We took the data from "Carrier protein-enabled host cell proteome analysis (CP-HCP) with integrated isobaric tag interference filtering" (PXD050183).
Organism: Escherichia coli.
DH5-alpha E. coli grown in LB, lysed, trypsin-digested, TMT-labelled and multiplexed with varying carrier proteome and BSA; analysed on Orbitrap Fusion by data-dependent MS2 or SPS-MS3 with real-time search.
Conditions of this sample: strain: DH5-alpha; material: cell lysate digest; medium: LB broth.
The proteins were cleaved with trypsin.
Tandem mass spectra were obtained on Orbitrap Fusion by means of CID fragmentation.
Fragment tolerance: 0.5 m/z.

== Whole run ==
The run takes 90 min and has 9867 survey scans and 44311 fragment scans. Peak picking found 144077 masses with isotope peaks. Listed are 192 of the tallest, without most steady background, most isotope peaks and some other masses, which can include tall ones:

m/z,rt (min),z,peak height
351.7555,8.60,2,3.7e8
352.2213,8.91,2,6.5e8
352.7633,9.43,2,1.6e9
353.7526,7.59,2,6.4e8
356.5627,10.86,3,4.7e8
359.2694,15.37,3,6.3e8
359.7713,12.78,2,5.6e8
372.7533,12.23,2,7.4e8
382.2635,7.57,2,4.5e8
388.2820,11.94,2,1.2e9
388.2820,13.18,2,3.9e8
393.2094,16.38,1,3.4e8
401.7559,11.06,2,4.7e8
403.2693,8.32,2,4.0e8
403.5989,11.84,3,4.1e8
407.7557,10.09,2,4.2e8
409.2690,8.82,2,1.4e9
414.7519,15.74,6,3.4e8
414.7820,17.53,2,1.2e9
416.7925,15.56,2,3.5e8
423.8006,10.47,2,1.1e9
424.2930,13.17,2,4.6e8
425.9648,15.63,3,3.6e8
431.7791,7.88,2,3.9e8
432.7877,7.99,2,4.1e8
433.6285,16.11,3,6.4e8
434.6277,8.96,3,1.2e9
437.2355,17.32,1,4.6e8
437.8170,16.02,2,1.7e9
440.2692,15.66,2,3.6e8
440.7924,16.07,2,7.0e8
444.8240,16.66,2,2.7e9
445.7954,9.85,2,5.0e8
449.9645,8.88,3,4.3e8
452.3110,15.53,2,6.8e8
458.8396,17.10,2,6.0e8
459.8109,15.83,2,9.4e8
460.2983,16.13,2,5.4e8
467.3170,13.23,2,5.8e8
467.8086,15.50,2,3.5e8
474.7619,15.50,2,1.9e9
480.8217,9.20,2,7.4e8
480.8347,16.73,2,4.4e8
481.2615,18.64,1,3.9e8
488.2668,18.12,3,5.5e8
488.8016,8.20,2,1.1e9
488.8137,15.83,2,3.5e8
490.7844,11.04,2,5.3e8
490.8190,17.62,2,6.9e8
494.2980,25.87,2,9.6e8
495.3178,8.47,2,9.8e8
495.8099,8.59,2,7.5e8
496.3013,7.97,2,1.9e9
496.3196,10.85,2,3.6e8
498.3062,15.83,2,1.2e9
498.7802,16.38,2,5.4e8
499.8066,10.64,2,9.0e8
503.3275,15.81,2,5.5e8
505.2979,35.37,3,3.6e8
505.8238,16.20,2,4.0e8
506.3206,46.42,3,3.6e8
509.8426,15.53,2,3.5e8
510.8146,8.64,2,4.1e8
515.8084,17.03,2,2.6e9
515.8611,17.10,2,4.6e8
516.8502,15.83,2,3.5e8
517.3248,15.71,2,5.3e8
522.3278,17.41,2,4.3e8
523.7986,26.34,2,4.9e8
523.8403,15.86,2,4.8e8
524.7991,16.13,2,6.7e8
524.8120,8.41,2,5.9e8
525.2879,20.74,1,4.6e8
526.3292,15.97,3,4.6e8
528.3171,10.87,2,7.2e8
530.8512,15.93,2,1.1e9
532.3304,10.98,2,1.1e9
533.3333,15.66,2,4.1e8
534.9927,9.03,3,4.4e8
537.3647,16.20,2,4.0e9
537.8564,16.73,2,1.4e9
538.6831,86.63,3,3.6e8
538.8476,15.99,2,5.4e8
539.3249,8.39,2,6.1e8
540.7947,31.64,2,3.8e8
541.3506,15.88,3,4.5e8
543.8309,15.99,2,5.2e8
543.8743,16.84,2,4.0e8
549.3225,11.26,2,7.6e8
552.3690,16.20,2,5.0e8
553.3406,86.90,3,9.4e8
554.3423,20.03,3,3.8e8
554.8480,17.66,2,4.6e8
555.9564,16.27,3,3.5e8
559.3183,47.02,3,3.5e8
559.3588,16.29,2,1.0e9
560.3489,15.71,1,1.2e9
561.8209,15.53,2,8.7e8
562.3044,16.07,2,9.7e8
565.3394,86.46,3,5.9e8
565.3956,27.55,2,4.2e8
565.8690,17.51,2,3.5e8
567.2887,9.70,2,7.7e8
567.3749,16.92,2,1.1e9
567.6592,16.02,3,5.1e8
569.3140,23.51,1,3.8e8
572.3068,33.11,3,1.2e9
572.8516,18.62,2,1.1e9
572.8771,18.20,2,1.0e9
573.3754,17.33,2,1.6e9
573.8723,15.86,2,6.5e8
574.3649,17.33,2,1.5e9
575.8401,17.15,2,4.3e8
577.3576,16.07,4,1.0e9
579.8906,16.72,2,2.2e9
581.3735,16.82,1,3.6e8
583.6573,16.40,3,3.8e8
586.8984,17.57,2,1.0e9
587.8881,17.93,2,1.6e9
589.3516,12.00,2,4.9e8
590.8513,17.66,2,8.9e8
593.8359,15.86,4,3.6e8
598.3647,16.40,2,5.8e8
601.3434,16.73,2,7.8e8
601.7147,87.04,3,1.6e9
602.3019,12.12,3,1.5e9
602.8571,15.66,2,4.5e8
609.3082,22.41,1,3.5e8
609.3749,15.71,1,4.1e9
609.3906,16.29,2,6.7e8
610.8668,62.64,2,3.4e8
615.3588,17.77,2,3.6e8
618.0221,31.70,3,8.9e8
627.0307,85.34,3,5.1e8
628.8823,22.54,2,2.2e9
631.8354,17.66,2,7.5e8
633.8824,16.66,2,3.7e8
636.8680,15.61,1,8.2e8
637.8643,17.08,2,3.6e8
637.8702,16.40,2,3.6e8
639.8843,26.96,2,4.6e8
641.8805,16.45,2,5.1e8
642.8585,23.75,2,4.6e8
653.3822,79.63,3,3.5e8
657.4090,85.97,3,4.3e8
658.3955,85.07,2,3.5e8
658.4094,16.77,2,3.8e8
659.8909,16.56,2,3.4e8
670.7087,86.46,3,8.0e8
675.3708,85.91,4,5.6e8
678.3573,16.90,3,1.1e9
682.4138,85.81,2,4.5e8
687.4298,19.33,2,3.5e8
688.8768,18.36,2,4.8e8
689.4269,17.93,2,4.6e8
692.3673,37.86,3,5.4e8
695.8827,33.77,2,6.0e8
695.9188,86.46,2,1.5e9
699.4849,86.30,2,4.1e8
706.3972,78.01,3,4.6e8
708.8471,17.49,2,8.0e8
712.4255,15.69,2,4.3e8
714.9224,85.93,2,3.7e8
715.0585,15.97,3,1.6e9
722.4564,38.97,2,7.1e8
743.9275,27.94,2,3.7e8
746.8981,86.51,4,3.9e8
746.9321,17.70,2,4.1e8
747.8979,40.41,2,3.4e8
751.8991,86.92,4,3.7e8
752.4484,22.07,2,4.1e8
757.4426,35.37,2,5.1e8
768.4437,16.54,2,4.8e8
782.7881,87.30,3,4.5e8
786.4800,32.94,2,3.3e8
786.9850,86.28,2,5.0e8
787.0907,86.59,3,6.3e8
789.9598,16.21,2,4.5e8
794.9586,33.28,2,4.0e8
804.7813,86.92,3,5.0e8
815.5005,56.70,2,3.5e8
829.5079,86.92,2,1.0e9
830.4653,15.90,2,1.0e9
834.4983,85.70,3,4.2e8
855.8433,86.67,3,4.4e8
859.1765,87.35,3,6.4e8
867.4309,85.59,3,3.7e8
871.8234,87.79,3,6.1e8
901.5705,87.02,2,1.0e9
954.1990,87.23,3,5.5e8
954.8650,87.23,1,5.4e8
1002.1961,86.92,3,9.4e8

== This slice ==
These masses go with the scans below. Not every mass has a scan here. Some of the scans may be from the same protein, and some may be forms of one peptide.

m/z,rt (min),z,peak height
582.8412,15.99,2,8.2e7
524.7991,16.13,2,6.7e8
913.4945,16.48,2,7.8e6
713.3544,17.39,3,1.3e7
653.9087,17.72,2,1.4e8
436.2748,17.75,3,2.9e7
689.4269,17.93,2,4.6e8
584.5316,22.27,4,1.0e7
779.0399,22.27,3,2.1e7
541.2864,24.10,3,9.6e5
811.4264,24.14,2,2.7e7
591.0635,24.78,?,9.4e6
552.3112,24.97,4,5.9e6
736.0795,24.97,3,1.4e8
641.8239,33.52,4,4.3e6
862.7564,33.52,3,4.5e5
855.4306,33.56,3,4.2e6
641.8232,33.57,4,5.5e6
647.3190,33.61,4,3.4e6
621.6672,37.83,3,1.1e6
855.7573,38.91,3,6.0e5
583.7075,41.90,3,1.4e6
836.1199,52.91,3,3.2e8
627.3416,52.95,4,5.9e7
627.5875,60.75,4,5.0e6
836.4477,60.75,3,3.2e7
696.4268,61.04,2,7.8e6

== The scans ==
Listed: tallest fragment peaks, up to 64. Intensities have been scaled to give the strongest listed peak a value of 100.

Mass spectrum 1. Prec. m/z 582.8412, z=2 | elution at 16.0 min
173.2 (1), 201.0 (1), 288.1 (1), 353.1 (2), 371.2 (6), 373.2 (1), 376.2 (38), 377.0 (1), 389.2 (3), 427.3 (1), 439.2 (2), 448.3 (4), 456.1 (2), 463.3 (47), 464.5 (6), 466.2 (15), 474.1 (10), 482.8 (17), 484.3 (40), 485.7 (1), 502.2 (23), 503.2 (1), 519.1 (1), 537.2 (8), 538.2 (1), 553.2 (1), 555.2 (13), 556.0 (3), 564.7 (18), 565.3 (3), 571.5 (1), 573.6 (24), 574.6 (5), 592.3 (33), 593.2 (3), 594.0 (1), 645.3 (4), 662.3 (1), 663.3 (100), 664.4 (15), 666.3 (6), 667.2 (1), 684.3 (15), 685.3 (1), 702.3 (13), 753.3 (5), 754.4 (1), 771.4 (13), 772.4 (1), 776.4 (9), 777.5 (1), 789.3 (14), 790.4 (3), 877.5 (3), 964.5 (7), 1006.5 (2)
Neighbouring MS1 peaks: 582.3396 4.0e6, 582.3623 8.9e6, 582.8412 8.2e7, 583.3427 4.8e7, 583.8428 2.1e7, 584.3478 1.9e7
Top hit: SISTIAESK(+229.16)
Match confidence: 99%
Protein: Glutamate decarboxylase beta (gadB, P69911)
Peaks accounted for:
  663.3 y4
  463.3 y2
  484.3 b5-H2O
  376.2 y1
  592.3 y3
  573.6 p-H2O 2+
  502.2 b5
  482.8 y7 2+
  684.3 b7-H2O
  664.4 y4 isotope
  789.3 b8
  555.2 b6-H2O
  702.3 b7
  771.4 b8-H2O
  776.4 y5
  964.5 y7
  371.2 b4-H2O
  645.3 y4-H2O
  877.5 y6
  593.2 y3 isotope
  389.2 b4
  790.4 b8 isotope
  685.3 b7-H2O isotope
  772.4 b8-H2O isotope
  503.2 b5 isotope
  777.5 y5 isotope

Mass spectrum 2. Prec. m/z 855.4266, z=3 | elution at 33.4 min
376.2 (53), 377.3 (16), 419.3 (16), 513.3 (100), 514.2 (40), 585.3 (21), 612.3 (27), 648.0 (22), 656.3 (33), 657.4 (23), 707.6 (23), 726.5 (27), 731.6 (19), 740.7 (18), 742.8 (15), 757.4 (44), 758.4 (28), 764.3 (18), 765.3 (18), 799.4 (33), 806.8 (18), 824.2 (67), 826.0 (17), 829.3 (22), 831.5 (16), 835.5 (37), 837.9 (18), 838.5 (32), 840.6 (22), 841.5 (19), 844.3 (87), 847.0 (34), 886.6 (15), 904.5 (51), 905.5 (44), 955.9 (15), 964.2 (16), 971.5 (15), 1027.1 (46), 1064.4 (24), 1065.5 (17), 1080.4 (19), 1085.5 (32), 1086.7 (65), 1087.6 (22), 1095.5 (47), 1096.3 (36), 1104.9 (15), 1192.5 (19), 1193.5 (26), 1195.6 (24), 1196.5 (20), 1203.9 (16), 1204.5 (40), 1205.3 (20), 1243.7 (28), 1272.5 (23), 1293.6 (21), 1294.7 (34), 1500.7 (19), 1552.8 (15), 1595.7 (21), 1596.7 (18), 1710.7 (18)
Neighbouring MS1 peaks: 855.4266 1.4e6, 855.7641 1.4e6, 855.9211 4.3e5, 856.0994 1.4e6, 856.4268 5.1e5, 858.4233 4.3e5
Top hit: (+229.16)-QNLATFC(+57.02)QTWDDENVHK(+229.16)
Match confidence: 99%
Protein: Glutamate decarboxylase beta (gadB, P69911) (or a close relative)
Peaks accounted for:
  513.3 y2
  376.2 y1
  904.5 b6 or y12 2+
  757.4 b5
  514.2 y2 isotope
  656.3 b4
  1085.5 y7
  758.4 b5 isotope
  612.3 y3
  726.5 y4
  1064.4 b7
  585.3 b3
  1293.6 b9
  1500.7 y10
  1192.5 b8
  740.7 b10 2+
  1065.5 b7 isotope
  377.3 y1 isotope

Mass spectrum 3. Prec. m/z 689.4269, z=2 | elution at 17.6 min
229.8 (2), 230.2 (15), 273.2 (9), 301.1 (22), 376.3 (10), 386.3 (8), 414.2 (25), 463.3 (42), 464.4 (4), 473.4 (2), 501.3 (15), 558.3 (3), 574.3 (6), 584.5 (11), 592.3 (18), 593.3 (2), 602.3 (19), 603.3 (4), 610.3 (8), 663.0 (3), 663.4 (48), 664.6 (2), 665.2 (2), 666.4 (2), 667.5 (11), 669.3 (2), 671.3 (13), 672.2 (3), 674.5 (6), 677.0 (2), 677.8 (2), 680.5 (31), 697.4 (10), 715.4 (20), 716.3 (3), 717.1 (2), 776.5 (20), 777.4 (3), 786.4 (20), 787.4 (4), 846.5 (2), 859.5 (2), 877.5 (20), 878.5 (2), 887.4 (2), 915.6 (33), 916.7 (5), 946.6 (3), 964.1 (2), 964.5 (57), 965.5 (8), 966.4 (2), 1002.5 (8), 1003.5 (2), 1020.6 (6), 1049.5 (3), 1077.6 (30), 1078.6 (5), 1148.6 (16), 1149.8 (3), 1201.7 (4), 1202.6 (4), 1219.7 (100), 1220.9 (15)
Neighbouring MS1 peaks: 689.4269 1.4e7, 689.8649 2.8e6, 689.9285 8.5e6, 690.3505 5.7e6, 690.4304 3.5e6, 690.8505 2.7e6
Top hit: (+229.16)-AISTIAESK(+229.16)
Match confidence: 99%
Protein: a variant or close relative of Glutamate decarboxylase beta (gadB, P69911)
Peaks accounted for:
  964.5 y7
  663.4 y4
  463.3 y2
  915.6 b7
  680.5 p-H2O 2+
  1077.6 y8
  414.2 b2
  301.1 b1
  715.4 b5
  877.5 y6
  786.4 b6
  776.5 y5
  602.3 b4
  592.3 y3
  501.3 b3
  584.5 b4-H2O
  697.4 b5-H2O
  376.3 y1
  273.2 a1
  1002.5 b8
  965.5 y7 isotope
  386.3 a2
  916.7 b7 isotope
  1078.6 y8 isotope
  787.4 b6 isotope
  464.4 y2 isotope
  603.3 b4 isotope
  716.3 b5 isotope
  946.6 y7-H2O
  777.4 y5 isotope
  878.5 y6 isotope
  664.6 y4 isotope
  1003.5 b8 isotope
  859.5 y6-H2O
  593.3 y3 isotope
  473.4 a3

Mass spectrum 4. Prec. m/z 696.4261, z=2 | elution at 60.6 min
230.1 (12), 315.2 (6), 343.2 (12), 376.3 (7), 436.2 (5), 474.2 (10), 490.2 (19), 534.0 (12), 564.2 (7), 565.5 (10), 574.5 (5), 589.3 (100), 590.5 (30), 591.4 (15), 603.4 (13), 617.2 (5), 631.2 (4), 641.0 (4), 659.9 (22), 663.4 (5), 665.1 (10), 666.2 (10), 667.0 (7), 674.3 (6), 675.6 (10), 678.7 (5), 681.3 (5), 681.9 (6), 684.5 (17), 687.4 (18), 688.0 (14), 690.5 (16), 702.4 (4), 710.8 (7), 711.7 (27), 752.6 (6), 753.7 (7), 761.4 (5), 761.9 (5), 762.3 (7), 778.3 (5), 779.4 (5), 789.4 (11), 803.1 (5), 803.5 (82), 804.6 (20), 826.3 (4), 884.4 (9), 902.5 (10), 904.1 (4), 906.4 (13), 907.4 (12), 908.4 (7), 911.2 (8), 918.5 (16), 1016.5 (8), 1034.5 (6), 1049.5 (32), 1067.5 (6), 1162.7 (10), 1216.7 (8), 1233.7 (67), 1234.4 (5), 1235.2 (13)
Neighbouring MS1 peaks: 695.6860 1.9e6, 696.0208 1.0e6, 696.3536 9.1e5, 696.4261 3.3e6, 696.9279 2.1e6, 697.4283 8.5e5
Top hit: (+229.16)-LMDLSINK(+229.16)
Match confidence: 99%
Protein: Glutamate decarboxylase beta (gadB, P69911) (or a close relative)
Peaks accounted for:
  589.3 b3
  803.5 y5
  1049.5 y7
  804.6 y5 isotope
  490.2 y2
  687.4 p-H2O 2+
  690.5 y4
  918.5 y6
  603.4 y3
  343.2 b1
  789.4 b5
  474.2 b2
  902.5 b6
  884.4 b6-H2O
  1016.5 b7
  376.3 y1
  315.2 a1
  674.3 a4
  761.4 a5
  702.4 b4

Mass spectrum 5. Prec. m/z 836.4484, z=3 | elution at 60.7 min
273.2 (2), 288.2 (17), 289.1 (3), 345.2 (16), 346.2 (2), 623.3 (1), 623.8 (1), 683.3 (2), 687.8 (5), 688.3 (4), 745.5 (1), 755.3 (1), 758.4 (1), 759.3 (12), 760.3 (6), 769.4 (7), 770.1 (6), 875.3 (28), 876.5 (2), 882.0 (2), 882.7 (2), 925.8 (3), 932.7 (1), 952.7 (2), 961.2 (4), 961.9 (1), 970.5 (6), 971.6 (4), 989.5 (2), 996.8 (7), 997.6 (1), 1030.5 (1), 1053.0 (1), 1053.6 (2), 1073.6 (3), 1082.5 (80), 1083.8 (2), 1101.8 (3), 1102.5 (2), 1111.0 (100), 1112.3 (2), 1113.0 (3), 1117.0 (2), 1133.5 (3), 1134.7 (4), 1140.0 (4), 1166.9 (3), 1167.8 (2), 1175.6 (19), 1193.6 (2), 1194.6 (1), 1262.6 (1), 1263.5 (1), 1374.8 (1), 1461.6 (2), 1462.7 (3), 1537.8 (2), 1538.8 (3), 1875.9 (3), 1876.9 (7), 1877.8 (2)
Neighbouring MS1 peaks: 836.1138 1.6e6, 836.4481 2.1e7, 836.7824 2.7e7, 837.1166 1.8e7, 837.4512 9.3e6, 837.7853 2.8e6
Top hit: (+229.16)-N(+0.98)WIDK(+229.16)EEYPQSAAIDLR
Match confidence: 95%
Protein: Glutamate decarboxylase beta (gadB, P69911) (or a close relative)
Peaks accounted for:
  1111.0 b15 2+
  1082.5 y16 2+
  875.3 y13 2+
  288.2 y2
  345.2 b1
  759.3 b4
  769.4 b8 2+
  996.8 b13 2+
  970.5 y9
  961.2 b12 2+
  971.6 y9 isotope
  1133.5 y10
  1538.8 b8 isotope
  925.8 b11 2+
  1537.8 b8
  989.5 y15 2+
  1262.6 y11

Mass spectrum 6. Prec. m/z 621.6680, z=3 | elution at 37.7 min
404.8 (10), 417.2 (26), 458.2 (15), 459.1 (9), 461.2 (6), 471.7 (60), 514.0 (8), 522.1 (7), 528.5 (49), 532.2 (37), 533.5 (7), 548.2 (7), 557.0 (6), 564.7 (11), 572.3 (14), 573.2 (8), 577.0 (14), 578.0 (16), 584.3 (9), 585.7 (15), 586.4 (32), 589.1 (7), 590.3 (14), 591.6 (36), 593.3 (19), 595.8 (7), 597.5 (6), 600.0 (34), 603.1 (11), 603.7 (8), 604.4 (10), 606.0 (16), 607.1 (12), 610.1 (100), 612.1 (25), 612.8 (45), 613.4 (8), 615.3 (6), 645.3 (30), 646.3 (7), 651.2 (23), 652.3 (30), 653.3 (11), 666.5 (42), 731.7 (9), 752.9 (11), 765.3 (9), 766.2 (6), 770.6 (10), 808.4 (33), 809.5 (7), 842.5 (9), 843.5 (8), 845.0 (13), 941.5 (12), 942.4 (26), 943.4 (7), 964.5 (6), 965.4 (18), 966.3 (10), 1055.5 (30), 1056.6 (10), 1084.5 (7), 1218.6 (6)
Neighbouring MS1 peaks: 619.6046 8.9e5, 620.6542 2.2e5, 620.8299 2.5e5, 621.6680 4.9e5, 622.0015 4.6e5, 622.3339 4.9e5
Top hit: (+229.16)-QIINDELYLDGNAR
Match confidence: 99%
Protein: Glutamate decarboxylase beta (gadB, P69911) (or a close relative)
Peaks accounted for:
  610.1 b8 2+
  471.7 b6 2+
  528.5 b7 2+
  666.5 b9 2+
  532.2 y5
  808.4 y7
  645.3 y6
  1055.5 b7
  942.4 b6
  417.2 y4
  845.0 b13 2+
  1056.6 b7 isotope
  404.8 y7 2+
  584.3 b3
  943.4 b6 isotope
  646.3 y6 isotope
  461.2 y8 2+
  1218.6 b8

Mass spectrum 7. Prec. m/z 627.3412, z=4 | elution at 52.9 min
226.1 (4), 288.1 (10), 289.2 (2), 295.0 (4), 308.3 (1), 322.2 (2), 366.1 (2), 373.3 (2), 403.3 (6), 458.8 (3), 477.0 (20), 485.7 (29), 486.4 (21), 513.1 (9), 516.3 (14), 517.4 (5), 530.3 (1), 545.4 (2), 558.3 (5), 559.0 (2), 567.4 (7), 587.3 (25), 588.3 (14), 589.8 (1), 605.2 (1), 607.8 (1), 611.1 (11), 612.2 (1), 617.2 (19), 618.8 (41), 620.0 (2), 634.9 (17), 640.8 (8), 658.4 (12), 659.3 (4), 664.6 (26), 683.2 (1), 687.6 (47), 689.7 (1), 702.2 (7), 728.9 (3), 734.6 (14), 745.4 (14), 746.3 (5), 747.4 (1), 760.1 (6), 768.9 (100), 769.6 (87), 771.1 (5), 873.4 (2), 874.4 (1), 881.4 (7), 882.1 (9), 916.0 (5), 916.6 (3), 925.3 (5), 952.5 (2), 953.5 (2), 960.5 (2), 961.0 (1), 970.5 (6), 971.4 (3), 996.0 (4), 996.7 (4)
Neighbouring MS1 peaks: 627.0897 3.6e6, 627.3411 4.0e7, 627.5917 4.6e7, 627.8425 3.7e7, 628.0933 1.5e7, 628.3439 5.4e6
Relative to scan 5, this peptide measures about 0.99 Da lighter. The peaks in common include that scan's b8 2+, y2 and y9.
Top hit: (+229.16)-NWIDK(+229.16)EEYPQSAAIDLR
Match confidence: 99%
Protein: Glutamate decarboxylase beta (gadB, P69911) (or a close relative)
Peaks accounted for:
  768.9 b8 2+
  687.6 b7 2+
  485.7 y9 2+
  587.3 y5
  516.3 y4
  745.4 y7
  658.4 y6
  288.1 y2
  513.1 b2-NH3
  881.4 b10 2+
  567.4 y10 2+
  970.5 y9
  403.3 y3
  517.4 y4 isotope
  746.3 y7 isotope
  996.0 b13 2+
  659.3 y6 isotope
  971.4 y9 isotope
  373.3 y7 2+
  952.5 y9-H2O
  960.5 b12 2+
  873.4 y8

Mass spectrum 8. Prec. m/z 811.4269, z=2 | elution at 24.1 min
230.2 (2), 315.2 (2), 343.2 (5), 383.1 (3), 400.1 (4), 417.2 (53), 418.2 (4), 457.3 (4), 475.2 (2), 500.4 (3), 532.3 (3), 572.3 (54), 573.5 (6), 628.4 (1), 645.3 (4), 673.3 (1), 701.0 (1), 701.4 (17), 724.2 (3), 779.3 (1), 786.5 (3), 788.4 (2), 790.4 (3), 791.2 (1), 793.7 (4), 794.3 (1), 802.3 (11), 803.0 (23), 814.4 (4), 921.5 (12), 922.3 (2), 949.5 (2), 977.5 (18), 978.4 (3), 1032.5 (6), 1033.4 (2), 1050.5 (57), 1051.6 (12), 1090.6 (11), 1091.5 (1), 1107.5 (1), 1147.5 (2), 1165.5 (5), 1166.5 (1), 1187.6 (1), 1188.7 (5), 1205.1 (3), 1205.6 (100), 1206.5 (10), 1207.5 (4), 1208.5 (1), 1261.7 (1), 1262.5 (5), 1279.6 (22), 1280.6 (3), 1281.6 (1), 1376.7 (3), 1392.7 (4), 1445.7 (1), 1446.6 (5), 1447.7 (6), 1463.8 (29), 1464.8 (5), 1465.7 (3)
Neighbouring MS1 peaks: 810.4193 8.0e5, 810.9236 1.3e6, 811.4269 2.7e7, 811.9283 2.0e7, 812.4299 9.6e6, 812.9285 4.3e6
Relative to scan 6, the neutral mass is about 241.14 Da lighter. The peaks in common include scan 6's y4, y5 and y6. Shifted by that mass: that scan's b3 to 343.2 (b1 here), b6 to 701.4 (b4 here), b7 to 814.4 (b5 here), b8 to 977.5 (b6 here).
Top hit: (+229.16)-INDELYLDGNAR
Match confidence: 99%
Protein: Glutamate decarboxylase beta (gadB, P69911) (or a close relative)
Peaks accounted for:
  1205.6 b8
  1050.5 y9
  572.3 b3
  417.2 y4
  1279.6 y11
  977.5 b6
  701.4 b4
  1051.6 y9 isotope
  921.5 y8
  1090.6 b7
  802.3 p-H2O 2+
  1206.5 b8 isotope
  1032.5 y9-H2O
  1447.7 b11
  1165.5 y10
  1188.7 b8-NH3
  343.2 b1
  457.3 b2
  645.3 y6
  418.2 y4 isotope
  814.4 b5
  400.1 y4-NH3
  790.4 y7-H2O
  1376.7 b10
  1280.6 y11 isotope
  786.5 a5
  532.3 y5
  978.4 b6 isotope
  949.5 a6
  315.2 a1
  1147.5 y10-H2O
  922.3 y8 isotope
  1091.5 b7 isotope
  1166.5 y10 isotope
  1187.6 b8-H2O

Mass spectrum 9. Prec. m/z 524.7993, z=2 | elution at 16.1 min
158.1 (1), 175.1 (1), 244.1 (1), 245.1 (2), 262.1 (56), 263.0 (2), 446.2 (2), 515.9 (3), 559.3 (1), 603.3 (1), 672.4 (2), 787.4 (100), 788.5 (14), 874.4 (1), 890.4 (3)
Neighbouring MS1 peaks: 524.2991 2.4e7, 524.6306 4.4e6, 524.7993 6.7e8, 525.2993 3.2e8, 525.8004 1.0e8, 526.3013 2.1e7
Top hit: (+229.16)-SELLDSR
Match confidence: 99%
Protein: Glutamate decarboxylase beta (gadB, P69911) (or a close relative)
Peaks accounted for:
  787.4 b5
  262.1 y2
  788.5 b5 isotope
  515.9 p-H2O 2+
  245.1 y2-NH3
  672.4 b4
  446.2 b2
  559.3 b3
  244.1 y2-H2O
  874.4 b6
  175.1 y1
  603.3 y5
  158.1 y1-NH3

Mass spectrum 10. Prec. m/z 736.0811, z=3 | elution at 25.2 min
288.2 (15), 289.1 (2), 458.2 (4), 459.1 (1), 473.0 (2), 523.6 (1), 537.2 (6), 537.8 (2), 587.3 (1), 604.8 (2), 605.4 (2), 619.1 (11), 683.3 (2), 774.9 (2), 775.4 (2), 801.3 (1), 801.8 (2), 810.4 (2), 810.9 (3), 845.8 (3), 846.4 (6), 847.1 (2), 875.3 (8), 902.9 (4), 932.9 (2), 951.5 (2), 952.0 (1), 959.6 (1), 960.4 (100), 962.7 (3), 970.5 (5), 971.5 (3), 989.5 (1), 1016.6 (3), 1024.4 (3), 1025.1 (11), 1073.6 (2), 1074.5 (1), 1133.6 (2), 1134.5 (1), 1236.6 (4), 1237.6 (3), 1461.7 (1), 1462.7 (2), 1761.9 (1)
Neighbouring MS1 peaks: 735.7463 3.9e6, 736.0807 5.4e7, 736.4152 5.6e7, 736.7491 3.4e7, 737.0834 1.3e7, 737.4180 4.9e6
Compared with scan 7, the neutral mass is about 300.11 Da lighter. Recurring here: scan 7's y2 and y9. Shifted by that mass, divided by the ion's charge: scan 7's b7 2+ to 537.2 (b5 2+ here), b8 2+ to 619.1 (b6 2+ here), b12 2+ to 810.4 (b10 2+ here).
Top hit: (+229.16)-IDK(+229.16)EEYPQSAAIDLR
Match confidence: 99%
Protein: Glutamate decarboxylase beta (gadB, P69911) (or a close relative)
Peaks accounted for:
  960.4 b13 2+
  288.2 y2
  619.1 b6 2+
  875.3 y13 2+
  537.2 b5 2+
  846.4 b11 2+
  970.5 y9
  902.9 b12 2+
  1236.6 b6
  458.2 b2
  1016.6 b14 2+
  971.5 y9 isotope
  1237.6 b6 isotope
  810.4 b10 2+
  473.0 b4 2+
  932.9 y14 2+
  1073.6 b5
  1133.6 y10
  1134.5 y10 isotope
  459.1 b2 isotope
  1461.7 b8
  1074.5 b5 isotope

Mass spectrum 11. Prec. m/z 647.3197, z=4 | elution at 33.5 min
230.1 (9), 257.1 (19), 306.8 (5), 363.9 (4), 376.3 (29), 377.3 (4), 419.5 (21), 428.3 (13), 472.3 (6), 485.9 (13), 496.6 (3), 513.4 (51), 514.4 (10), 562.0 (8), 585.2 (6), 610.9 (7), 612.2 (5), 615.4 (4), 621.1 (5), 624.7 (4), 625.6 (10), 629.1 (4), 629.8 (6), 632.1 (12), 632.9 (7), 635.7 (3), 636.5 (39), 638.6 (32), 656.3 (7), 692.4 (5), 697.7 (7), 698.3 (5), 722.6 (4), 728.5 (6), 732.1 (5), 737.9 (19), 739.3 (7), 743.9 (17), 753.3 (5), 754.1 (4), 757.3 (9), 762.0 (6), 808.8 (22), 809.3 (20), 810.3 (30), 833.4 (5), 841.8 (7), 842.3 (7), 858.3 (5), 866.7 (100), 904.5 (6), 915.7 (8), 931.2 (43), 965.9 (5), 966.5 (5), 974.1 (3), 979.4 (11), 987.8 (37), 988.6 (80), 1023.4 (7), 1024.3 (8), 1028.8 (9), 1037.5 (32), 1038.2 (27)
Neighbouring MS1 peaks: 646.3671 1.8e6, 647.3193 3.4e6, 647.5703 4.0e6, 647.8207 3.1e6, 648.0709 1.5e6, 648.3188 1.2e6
Against scan 2, this peptide measures about 21.99 Da heavier. The peaks in common include scan 2's b3, b4, b5, y1 and y2.
Top hit: (+229.16)-QNLATFC(+57.02)QTWDDENVHK(+229.16) with a sodium ion in place of a proton (+21.982 Da) (unlocalised)
Match confidence: 90%
Protein: Glutamate decarboxylase beta (gadB, P69911) (or a close relative)
Peaks accounted for:
  866.7 b12 2+
  513.4 y2
  931.2 b13 2+
  987.8 b14 2+
  1037.5 b15 2+
  376.3 y1
  808.8 b11 2+
  257.1 y2 2+
  743.9 y16 3+
  485.9 y6 2+
  428.3 y5 2+
  514.4 y2 isotope
  757.3 b5
  915.7 y12 2+
  739.3 b5-H2O
  656.3 b4
  697.7 y9 2+
  841.8 y11 2+
  472.3 b2
  762.0 y10 2+
  585.2 b3
  904.5 b6
  965.9 y13 2+
  377.3 y1 isotope

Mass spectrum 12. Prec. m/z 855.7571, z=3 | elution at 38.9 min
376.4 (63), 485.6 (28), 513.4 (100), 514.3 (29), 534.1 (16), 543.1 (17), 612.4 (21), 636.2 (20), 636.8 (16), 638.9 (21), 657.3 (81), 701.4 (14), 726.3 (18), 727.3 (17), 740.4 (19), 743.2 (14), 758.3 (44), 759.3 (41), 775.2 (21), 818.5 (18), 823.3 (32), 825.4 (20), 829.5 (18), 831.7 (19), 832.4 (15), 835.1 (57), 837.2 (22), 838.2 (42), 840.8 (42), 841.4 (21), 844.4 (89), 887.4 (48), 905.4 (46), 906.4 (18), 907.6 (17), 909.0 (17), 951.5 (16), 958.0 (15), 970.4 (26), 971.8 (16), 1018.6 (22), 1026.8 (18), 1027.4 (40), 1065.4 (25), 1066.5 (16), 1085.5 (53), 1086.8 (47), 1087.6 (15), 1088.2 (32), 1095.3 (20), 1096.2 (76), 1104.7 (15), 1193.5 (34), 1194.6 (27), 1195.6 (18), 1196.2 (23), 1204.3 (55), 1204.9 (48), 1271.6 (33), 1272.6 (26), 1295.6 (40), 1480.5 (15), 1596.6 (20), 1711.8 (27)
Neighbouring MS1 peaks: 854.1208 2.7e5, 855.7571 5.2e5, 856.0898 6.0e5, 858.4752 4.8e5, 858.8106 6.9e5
Relative to scan 2, this peptide measures about 0.99 Da heavier. The peaks in common include that scan's y1, y2, y3, y4 and y7.
Top hit: (+229.16)-QN(+0.98)LATFC(+57.02)QTWDDENVHK(+229.16)
Match confidence: 80%
Competing matches: (+229.16)-Q(+0.98)NLATFC(+57.02)QTWDDENVHK(+229.16), probability 15%
These differ only in where the modification sits.
Protein: Glutamate decarboxylase beta (gadB, P69911) (or a close relative)
Peaks accounted for (best match):
  513.4 y2
  657.3 b4
  376.4 y1
  1085.5 y7
  887.4 b6-H2O
  905.4 b6
  758.3 b5
  1027.4 b15 2+
  1193.5 b8
  1271.6 y8
  514.3 y2 isotope
  1194.6 b8 isotope
  970.4 y6
  1272.6 y8 isotope
  1065.4 b7
  638.9 b9-H2O 2+
  612.4 y3
  1095.3 b16 2+ or y16-H2O 2+
  636.2 y8 2+
  740.4 b5-H2O
  906.4 b6 isotope
  726.3 y4
  1066.5 b7 isotope
  1480.5 b10
  1104.7 y16 2+

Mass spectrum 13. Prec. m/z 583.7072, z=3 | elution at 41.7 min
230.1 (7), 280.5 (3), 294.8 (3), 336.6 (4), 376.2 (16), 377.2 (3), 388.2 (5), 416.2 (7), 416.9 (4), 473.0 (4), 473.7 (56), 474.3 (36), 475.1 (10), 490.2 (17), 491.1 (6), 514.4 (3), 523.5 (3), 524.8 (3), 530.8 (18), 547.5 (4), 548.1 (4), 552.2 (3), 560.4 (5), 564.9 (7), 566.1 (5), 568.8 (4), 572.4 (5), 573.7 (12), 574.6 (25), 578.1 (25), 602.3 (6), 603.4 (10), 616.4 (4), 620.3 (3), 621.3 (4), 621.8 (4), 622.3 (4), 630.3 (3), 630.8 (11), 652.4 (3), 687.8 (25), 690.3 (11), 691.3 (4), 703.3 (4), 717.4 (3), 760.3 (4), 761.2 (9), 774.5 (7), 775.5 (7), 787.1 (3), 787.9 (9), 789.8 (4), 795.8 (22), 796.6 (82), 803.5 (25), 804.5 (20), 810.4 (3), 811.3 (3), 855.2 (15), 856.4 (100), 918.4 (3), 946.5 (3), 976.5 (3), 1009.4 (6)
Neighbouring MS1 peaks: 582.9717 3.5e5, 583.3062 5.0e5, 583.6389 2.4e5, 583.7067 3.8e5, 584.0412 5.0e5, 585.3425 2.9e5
Compared with scan 4, the neutral mass is about 357.26 Da heavier. Recurring here: that scan's y1, y2, y3 and y4. Moved by the same mass: scan 4's b3 to 946.5 (b4 here).
Top hit: (+229.16)-K(+229.16)LMDLSINK(+229.16)
Match confidence: 99%
Protein: Glutamate decarboxylase beta (gadB, P69911) (or a close relative)
Peaks accounted for:
  473.7 b4 2+
  687.8 b8 2+
  803.5 y5 or a3
  530.8 b5 2+
  490.2 y2
  376.2 y1
  573.7 b6 2+
  690.3 y4
  630.8 b7 2+
  603.4 y3
  491.1 y2 isotope
  691.3 y4 isotope
  946.5 b4
  377.2 y1 isotope

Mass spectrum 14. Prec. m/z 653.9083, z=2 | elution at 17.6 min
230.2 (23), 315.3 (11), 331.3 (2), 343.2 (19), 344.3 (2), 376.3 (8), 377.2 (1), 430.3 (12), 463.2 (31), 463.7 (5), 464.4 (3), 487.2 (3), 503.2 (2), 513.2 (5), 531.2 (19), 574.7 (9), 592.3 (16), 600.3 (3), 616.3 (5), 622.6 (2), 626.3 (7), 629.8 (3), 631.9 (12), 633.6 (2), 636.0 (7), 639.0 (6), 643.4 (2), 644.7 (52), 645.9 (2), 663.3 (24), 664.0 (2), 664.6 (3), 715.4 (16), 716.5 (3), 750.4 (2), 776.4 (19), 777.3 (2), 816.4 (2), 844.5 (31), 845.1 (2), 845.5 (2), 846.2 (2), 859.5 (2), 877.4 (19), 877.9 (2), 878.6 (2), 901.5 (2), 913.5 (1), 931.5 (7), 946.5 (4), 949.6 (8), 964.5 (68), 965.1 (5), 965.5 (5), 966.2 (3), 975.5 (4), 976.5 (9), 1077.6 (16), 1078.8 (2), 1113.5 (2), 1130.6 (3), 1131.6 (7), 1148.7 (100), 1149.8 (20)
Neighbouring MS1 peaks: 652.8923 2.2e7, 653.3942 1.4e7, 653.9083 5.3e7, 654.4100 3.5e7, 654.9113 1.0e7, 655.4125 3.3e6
Against scan 3, the neutral mass is about 71.04 Da lighter. The peaks in common include that scan's y1, y2, y3, y4, y5, y6 and y7. Shifted by that mass: scan 3's b2 to 343.2 (b1 here), b3 to 430.3 (b2 here), b4 to 531.2 (b3 here), b6 to 715.4 (b5 here), b7 to 844.5 (b6 here).
Top hit: (+229.16)-ISTIAESK(+229.16)
Match confidence: 99%
Protein: Glutamate decarboxylase beta (gadB, P69911) (or a close relative)
Peaks accounted for:
  964.5 y7
  644.7 p-H2O 2+
  463.2 y2
  844.5 b6
  663.3 y4
  343.2 b1
  776.4 y5
  531.2 b3
  877.4 y6
  715.4 b5
  592.3 y3
  430.3 b2
  315.3 a1
  376.3 y1
  626.3 b4-H2O
  931.5 b7
  616.3 a4
  513.2 b3-H2O
  946.5 y7-H2O
  716.5 b5 isotope
  816.4 a6
  777.3 y5 isotope
  859.5 y6-H2O
  377.2 y1 isotope
  913.5 b7-H2O

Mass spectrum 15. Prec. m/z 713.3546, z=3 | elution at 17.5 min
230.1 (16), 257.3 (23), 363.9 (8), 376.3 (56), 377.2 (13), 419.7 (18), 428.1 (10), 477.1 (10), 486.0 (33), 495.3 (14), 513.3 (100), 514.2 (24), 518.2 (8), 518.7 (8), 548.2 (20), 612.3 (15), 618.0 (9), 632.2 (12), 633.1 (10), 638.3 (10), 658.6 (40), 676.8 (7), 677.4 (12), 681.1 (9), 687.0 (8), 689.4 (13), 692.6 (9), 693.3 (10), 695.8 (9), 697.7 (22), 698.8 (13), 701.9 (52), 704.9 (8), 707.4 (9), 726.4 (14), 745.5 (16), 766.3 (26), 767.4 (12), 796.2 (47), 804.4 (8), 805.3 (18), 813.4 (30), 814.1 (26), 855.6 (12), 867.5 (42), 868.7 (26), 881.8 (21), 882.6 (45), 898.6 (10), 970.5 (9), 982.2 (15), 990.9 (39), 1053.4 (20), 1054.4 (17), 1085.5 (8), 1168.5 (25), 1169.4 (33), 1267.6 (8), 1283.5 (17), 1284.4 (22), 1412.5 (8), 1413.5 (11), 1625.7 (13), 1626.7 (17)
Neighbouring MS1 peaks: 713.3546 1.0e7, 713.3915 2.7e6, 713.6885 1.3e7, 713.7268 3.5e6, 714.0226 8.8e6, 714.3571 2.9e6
Relative to scan 2, this peptide measures about 426.22 Da lighter. The peaks in common include that scan's y1, y2, y3, y4 and y7. Shifted by that mass: scan 2's b7 to 638.3 (b3 here), b8 to 766.3 (b4 here), b9 to 867.5 (b5 here).
Top hit: (+229.16)-TFC(+57.02)QTWDDENVHK(+229.16)
Match confidence: 99%
Protein: Glutamate decarboxylase beta (gadB, P69911) (or a close relative)
Peaks accounted for:
  513.3 y2
  376.3 y1
  867.5 b5
  486.0 y6 2+
  813.4 b11 2+
  766.3 b4
  1168.5 b7
  514.2 y2 isotope
  257.3 y2 2+
  881.8 b12 2+
  1053.4 b6
  1283.5 b8
  612.3 y3
  495.3 y2-H2O
  726.4 y4
  377.2 y1 isotope
  1625.7 b11
  855.6 y5
  767.4 b4 isotope
  638.3 b3
  970.5 y6
  1412.5 b9
  804.4 b11-H2O 2+
  1085.5 y7
  363.9 y4 2+
  518.2 b6-H2O 2+
  687.0 y9 2+

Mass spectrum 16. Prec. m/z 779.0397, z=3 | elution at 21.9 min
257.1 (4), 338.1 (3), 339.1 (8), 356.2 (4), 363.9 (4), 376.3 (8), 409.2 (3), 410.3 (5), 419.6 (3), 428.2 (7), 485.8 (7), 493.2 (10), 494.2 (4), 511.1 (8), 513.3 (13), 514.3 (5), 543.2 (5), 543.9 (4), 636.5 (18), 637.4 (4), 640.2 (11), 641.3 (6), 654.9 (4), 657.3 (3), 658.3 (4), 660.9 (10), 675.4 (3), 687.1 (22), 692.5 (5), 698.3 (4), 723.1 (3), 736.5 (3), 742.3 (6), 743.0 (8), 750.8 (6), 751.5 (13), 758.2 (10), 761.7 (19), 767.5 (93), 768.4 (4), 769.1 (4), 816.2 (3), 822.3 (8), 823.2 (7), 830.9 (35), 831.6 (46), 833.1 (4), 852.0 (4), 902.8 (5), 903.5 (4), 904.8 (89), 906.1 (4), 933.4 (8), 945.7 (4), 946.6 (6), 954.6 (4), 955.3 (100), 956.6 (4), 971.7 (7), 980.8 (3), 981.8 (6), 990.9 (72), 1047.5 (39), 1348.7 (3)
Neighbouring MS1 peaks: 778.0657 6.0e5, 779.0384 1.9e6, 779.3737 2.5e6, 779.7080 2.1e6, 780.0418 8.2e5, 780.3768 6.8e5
Against scan 2, this peptide measures about 229.16 Da lighter. The peaks in common include scan 2's y1 and y2. Moved by the same mass: scan 2's b3 to 356.2.
Top hit: QNLATFC(+57.02)QTWDDENVHK(+229.16)
Match confidence: 99%
Protein: Glutamate decarboxylase beta (gadB, P69911) (or a close relative)
Peaks accounted for:
  955.3 y13 2+
  904.8 y12 2+
  990.9 y14 2+
  1047.5 y15 2+
  830.9 y11 2+
  687.1 y9 2+
  636.5 y8 2+
  513.3 y2
  660.9 y14 3+
  376.3 y1
  339.1 b3-NH3
  428.2 y5 2+
  485.8 y6 2+
  543.2 y7 2+
  410.3 b4-NH3
  514.3 y2 isotope
  356.2 b3
  658.3 b6-NH3
  363.9 y4 2+
  409.2 b4-H2O
  675.4 b6
  657.3 b6-H2O

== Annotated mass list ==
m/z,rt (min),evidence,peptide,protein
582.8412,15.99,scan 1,SISTIAESK(+229.16),gadB
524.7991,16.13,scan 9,(+229.16)-SELLDSR,gadB (or a close relative)
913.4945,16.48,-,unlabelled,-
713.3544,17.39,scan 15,(+229.16)-TFC(+57.02)QTWDDENVHK(+229.16),gadB (or a close relative)
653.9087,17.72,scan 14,(+229.16)-ISTIAESK(+229.16),gadB (or a close relative)
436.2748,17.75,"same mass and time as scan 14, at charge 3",(+229.16)-ISTIAESK(+229.16),gadB (or a close relative)
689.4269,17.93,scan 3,(+229.16)-AISTIAESK(+229.16),a variant or close relative of gadB
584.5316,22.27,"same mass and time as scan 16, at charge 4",QNLATFC(+57.02)QTWDDENVHK(+229.16),gadB (or a close relative)
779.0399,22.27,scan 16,QNLATFC(+57.02)QTWDDENVHK(+229.16),gadB (or a close relative)
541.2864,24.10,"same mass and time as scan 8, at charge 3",(+229.16)-INDELYLDGNAR,gadB (or a close relative)
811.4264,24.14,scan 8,(+229.16)-INDELYLDGNAR,gadB (or a close relative)
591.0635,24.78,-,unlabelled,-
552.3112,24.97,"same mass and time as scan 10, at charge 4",(+229.16)-IDK(+229.16)EEYPQSAAIDLR,gadB (or a close relative)
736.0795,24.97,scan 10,(+229.16)-IDK(+229.16)EEYPQSAAIDLR,gadB (or a close relative)
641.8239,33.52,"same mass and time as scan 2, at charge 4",(+229.16)-QNLATFC(+57.02)QTWDDENVHK(+229.16),gadB (or a close relative)
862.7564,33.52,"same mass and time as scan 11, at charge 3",(+229.16)-QNLATFC(+57.02)QTWDDENVHK(+229.16) with a sodium ion in place of a proton (+21.982 Da); the site is not settled,gadB (or a close relative)
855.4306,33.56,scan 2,(+229.16)-QNLATFC(+57.02)QTWDDENVHK(+229.16),gadB (or a close relative)
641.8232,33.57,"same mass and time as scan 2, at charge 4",(+229.16)-QNLATFC(+57.02)QTWDDENVHK(+229.16),gadB (or a close relative)
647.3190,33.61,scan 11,"(+229.16)-QNLATFC(+57.02)QTWDDENVHK(+229.16) and a sodium ion in place of a proton (+21.982 Da), position not fixed by the fragments",gadB (or a close relative)
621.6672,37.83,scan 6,(+229.16)-QIINDELYLDGNAR,gadB (or a close relative)
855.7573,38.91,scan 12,(+229.16)-QN(+0.98)LATFC(+57.02)QTWDDENVHK(+229.16) (site uncertain),gadB (or a close relative)
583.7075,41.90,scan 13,(+229.16)-K(+229.16)LMDLSINK(+229.16),gadB (or a close relative)
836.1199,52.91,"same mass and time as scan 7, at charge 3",(+229.16)-NWIDK(+229.16)EEYPQSAAIDLR,gadB (or a close relative)
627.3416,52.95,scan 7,(+229.16)-NWIDK(+229.16)EEYPQSAAIDLR,gadB (or a close relative)
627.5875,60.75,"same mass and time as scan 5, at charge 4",(+229.16)-N(+0.98)WIDK(+229.16)EEYPQSAAIDLR,gadB (or a close relative)
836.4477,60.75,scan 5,(+229.16)-N(+0.98)WIDK(+229.16)EEYPQSAAIDLR,gadB (or a close relative)
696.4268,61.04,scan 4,(+229.16)-LMDLSINK(+229.16),gadB (or a close relative)

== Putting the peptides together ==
- Scans 1, 2, 3, 4, 5, 6, 7, 8, 9, 10, 11, 12, 13, 14, 15 and 16: 12 peptides of Glutamate decarboxylase beta (gadB, P69911) or of its close relatives.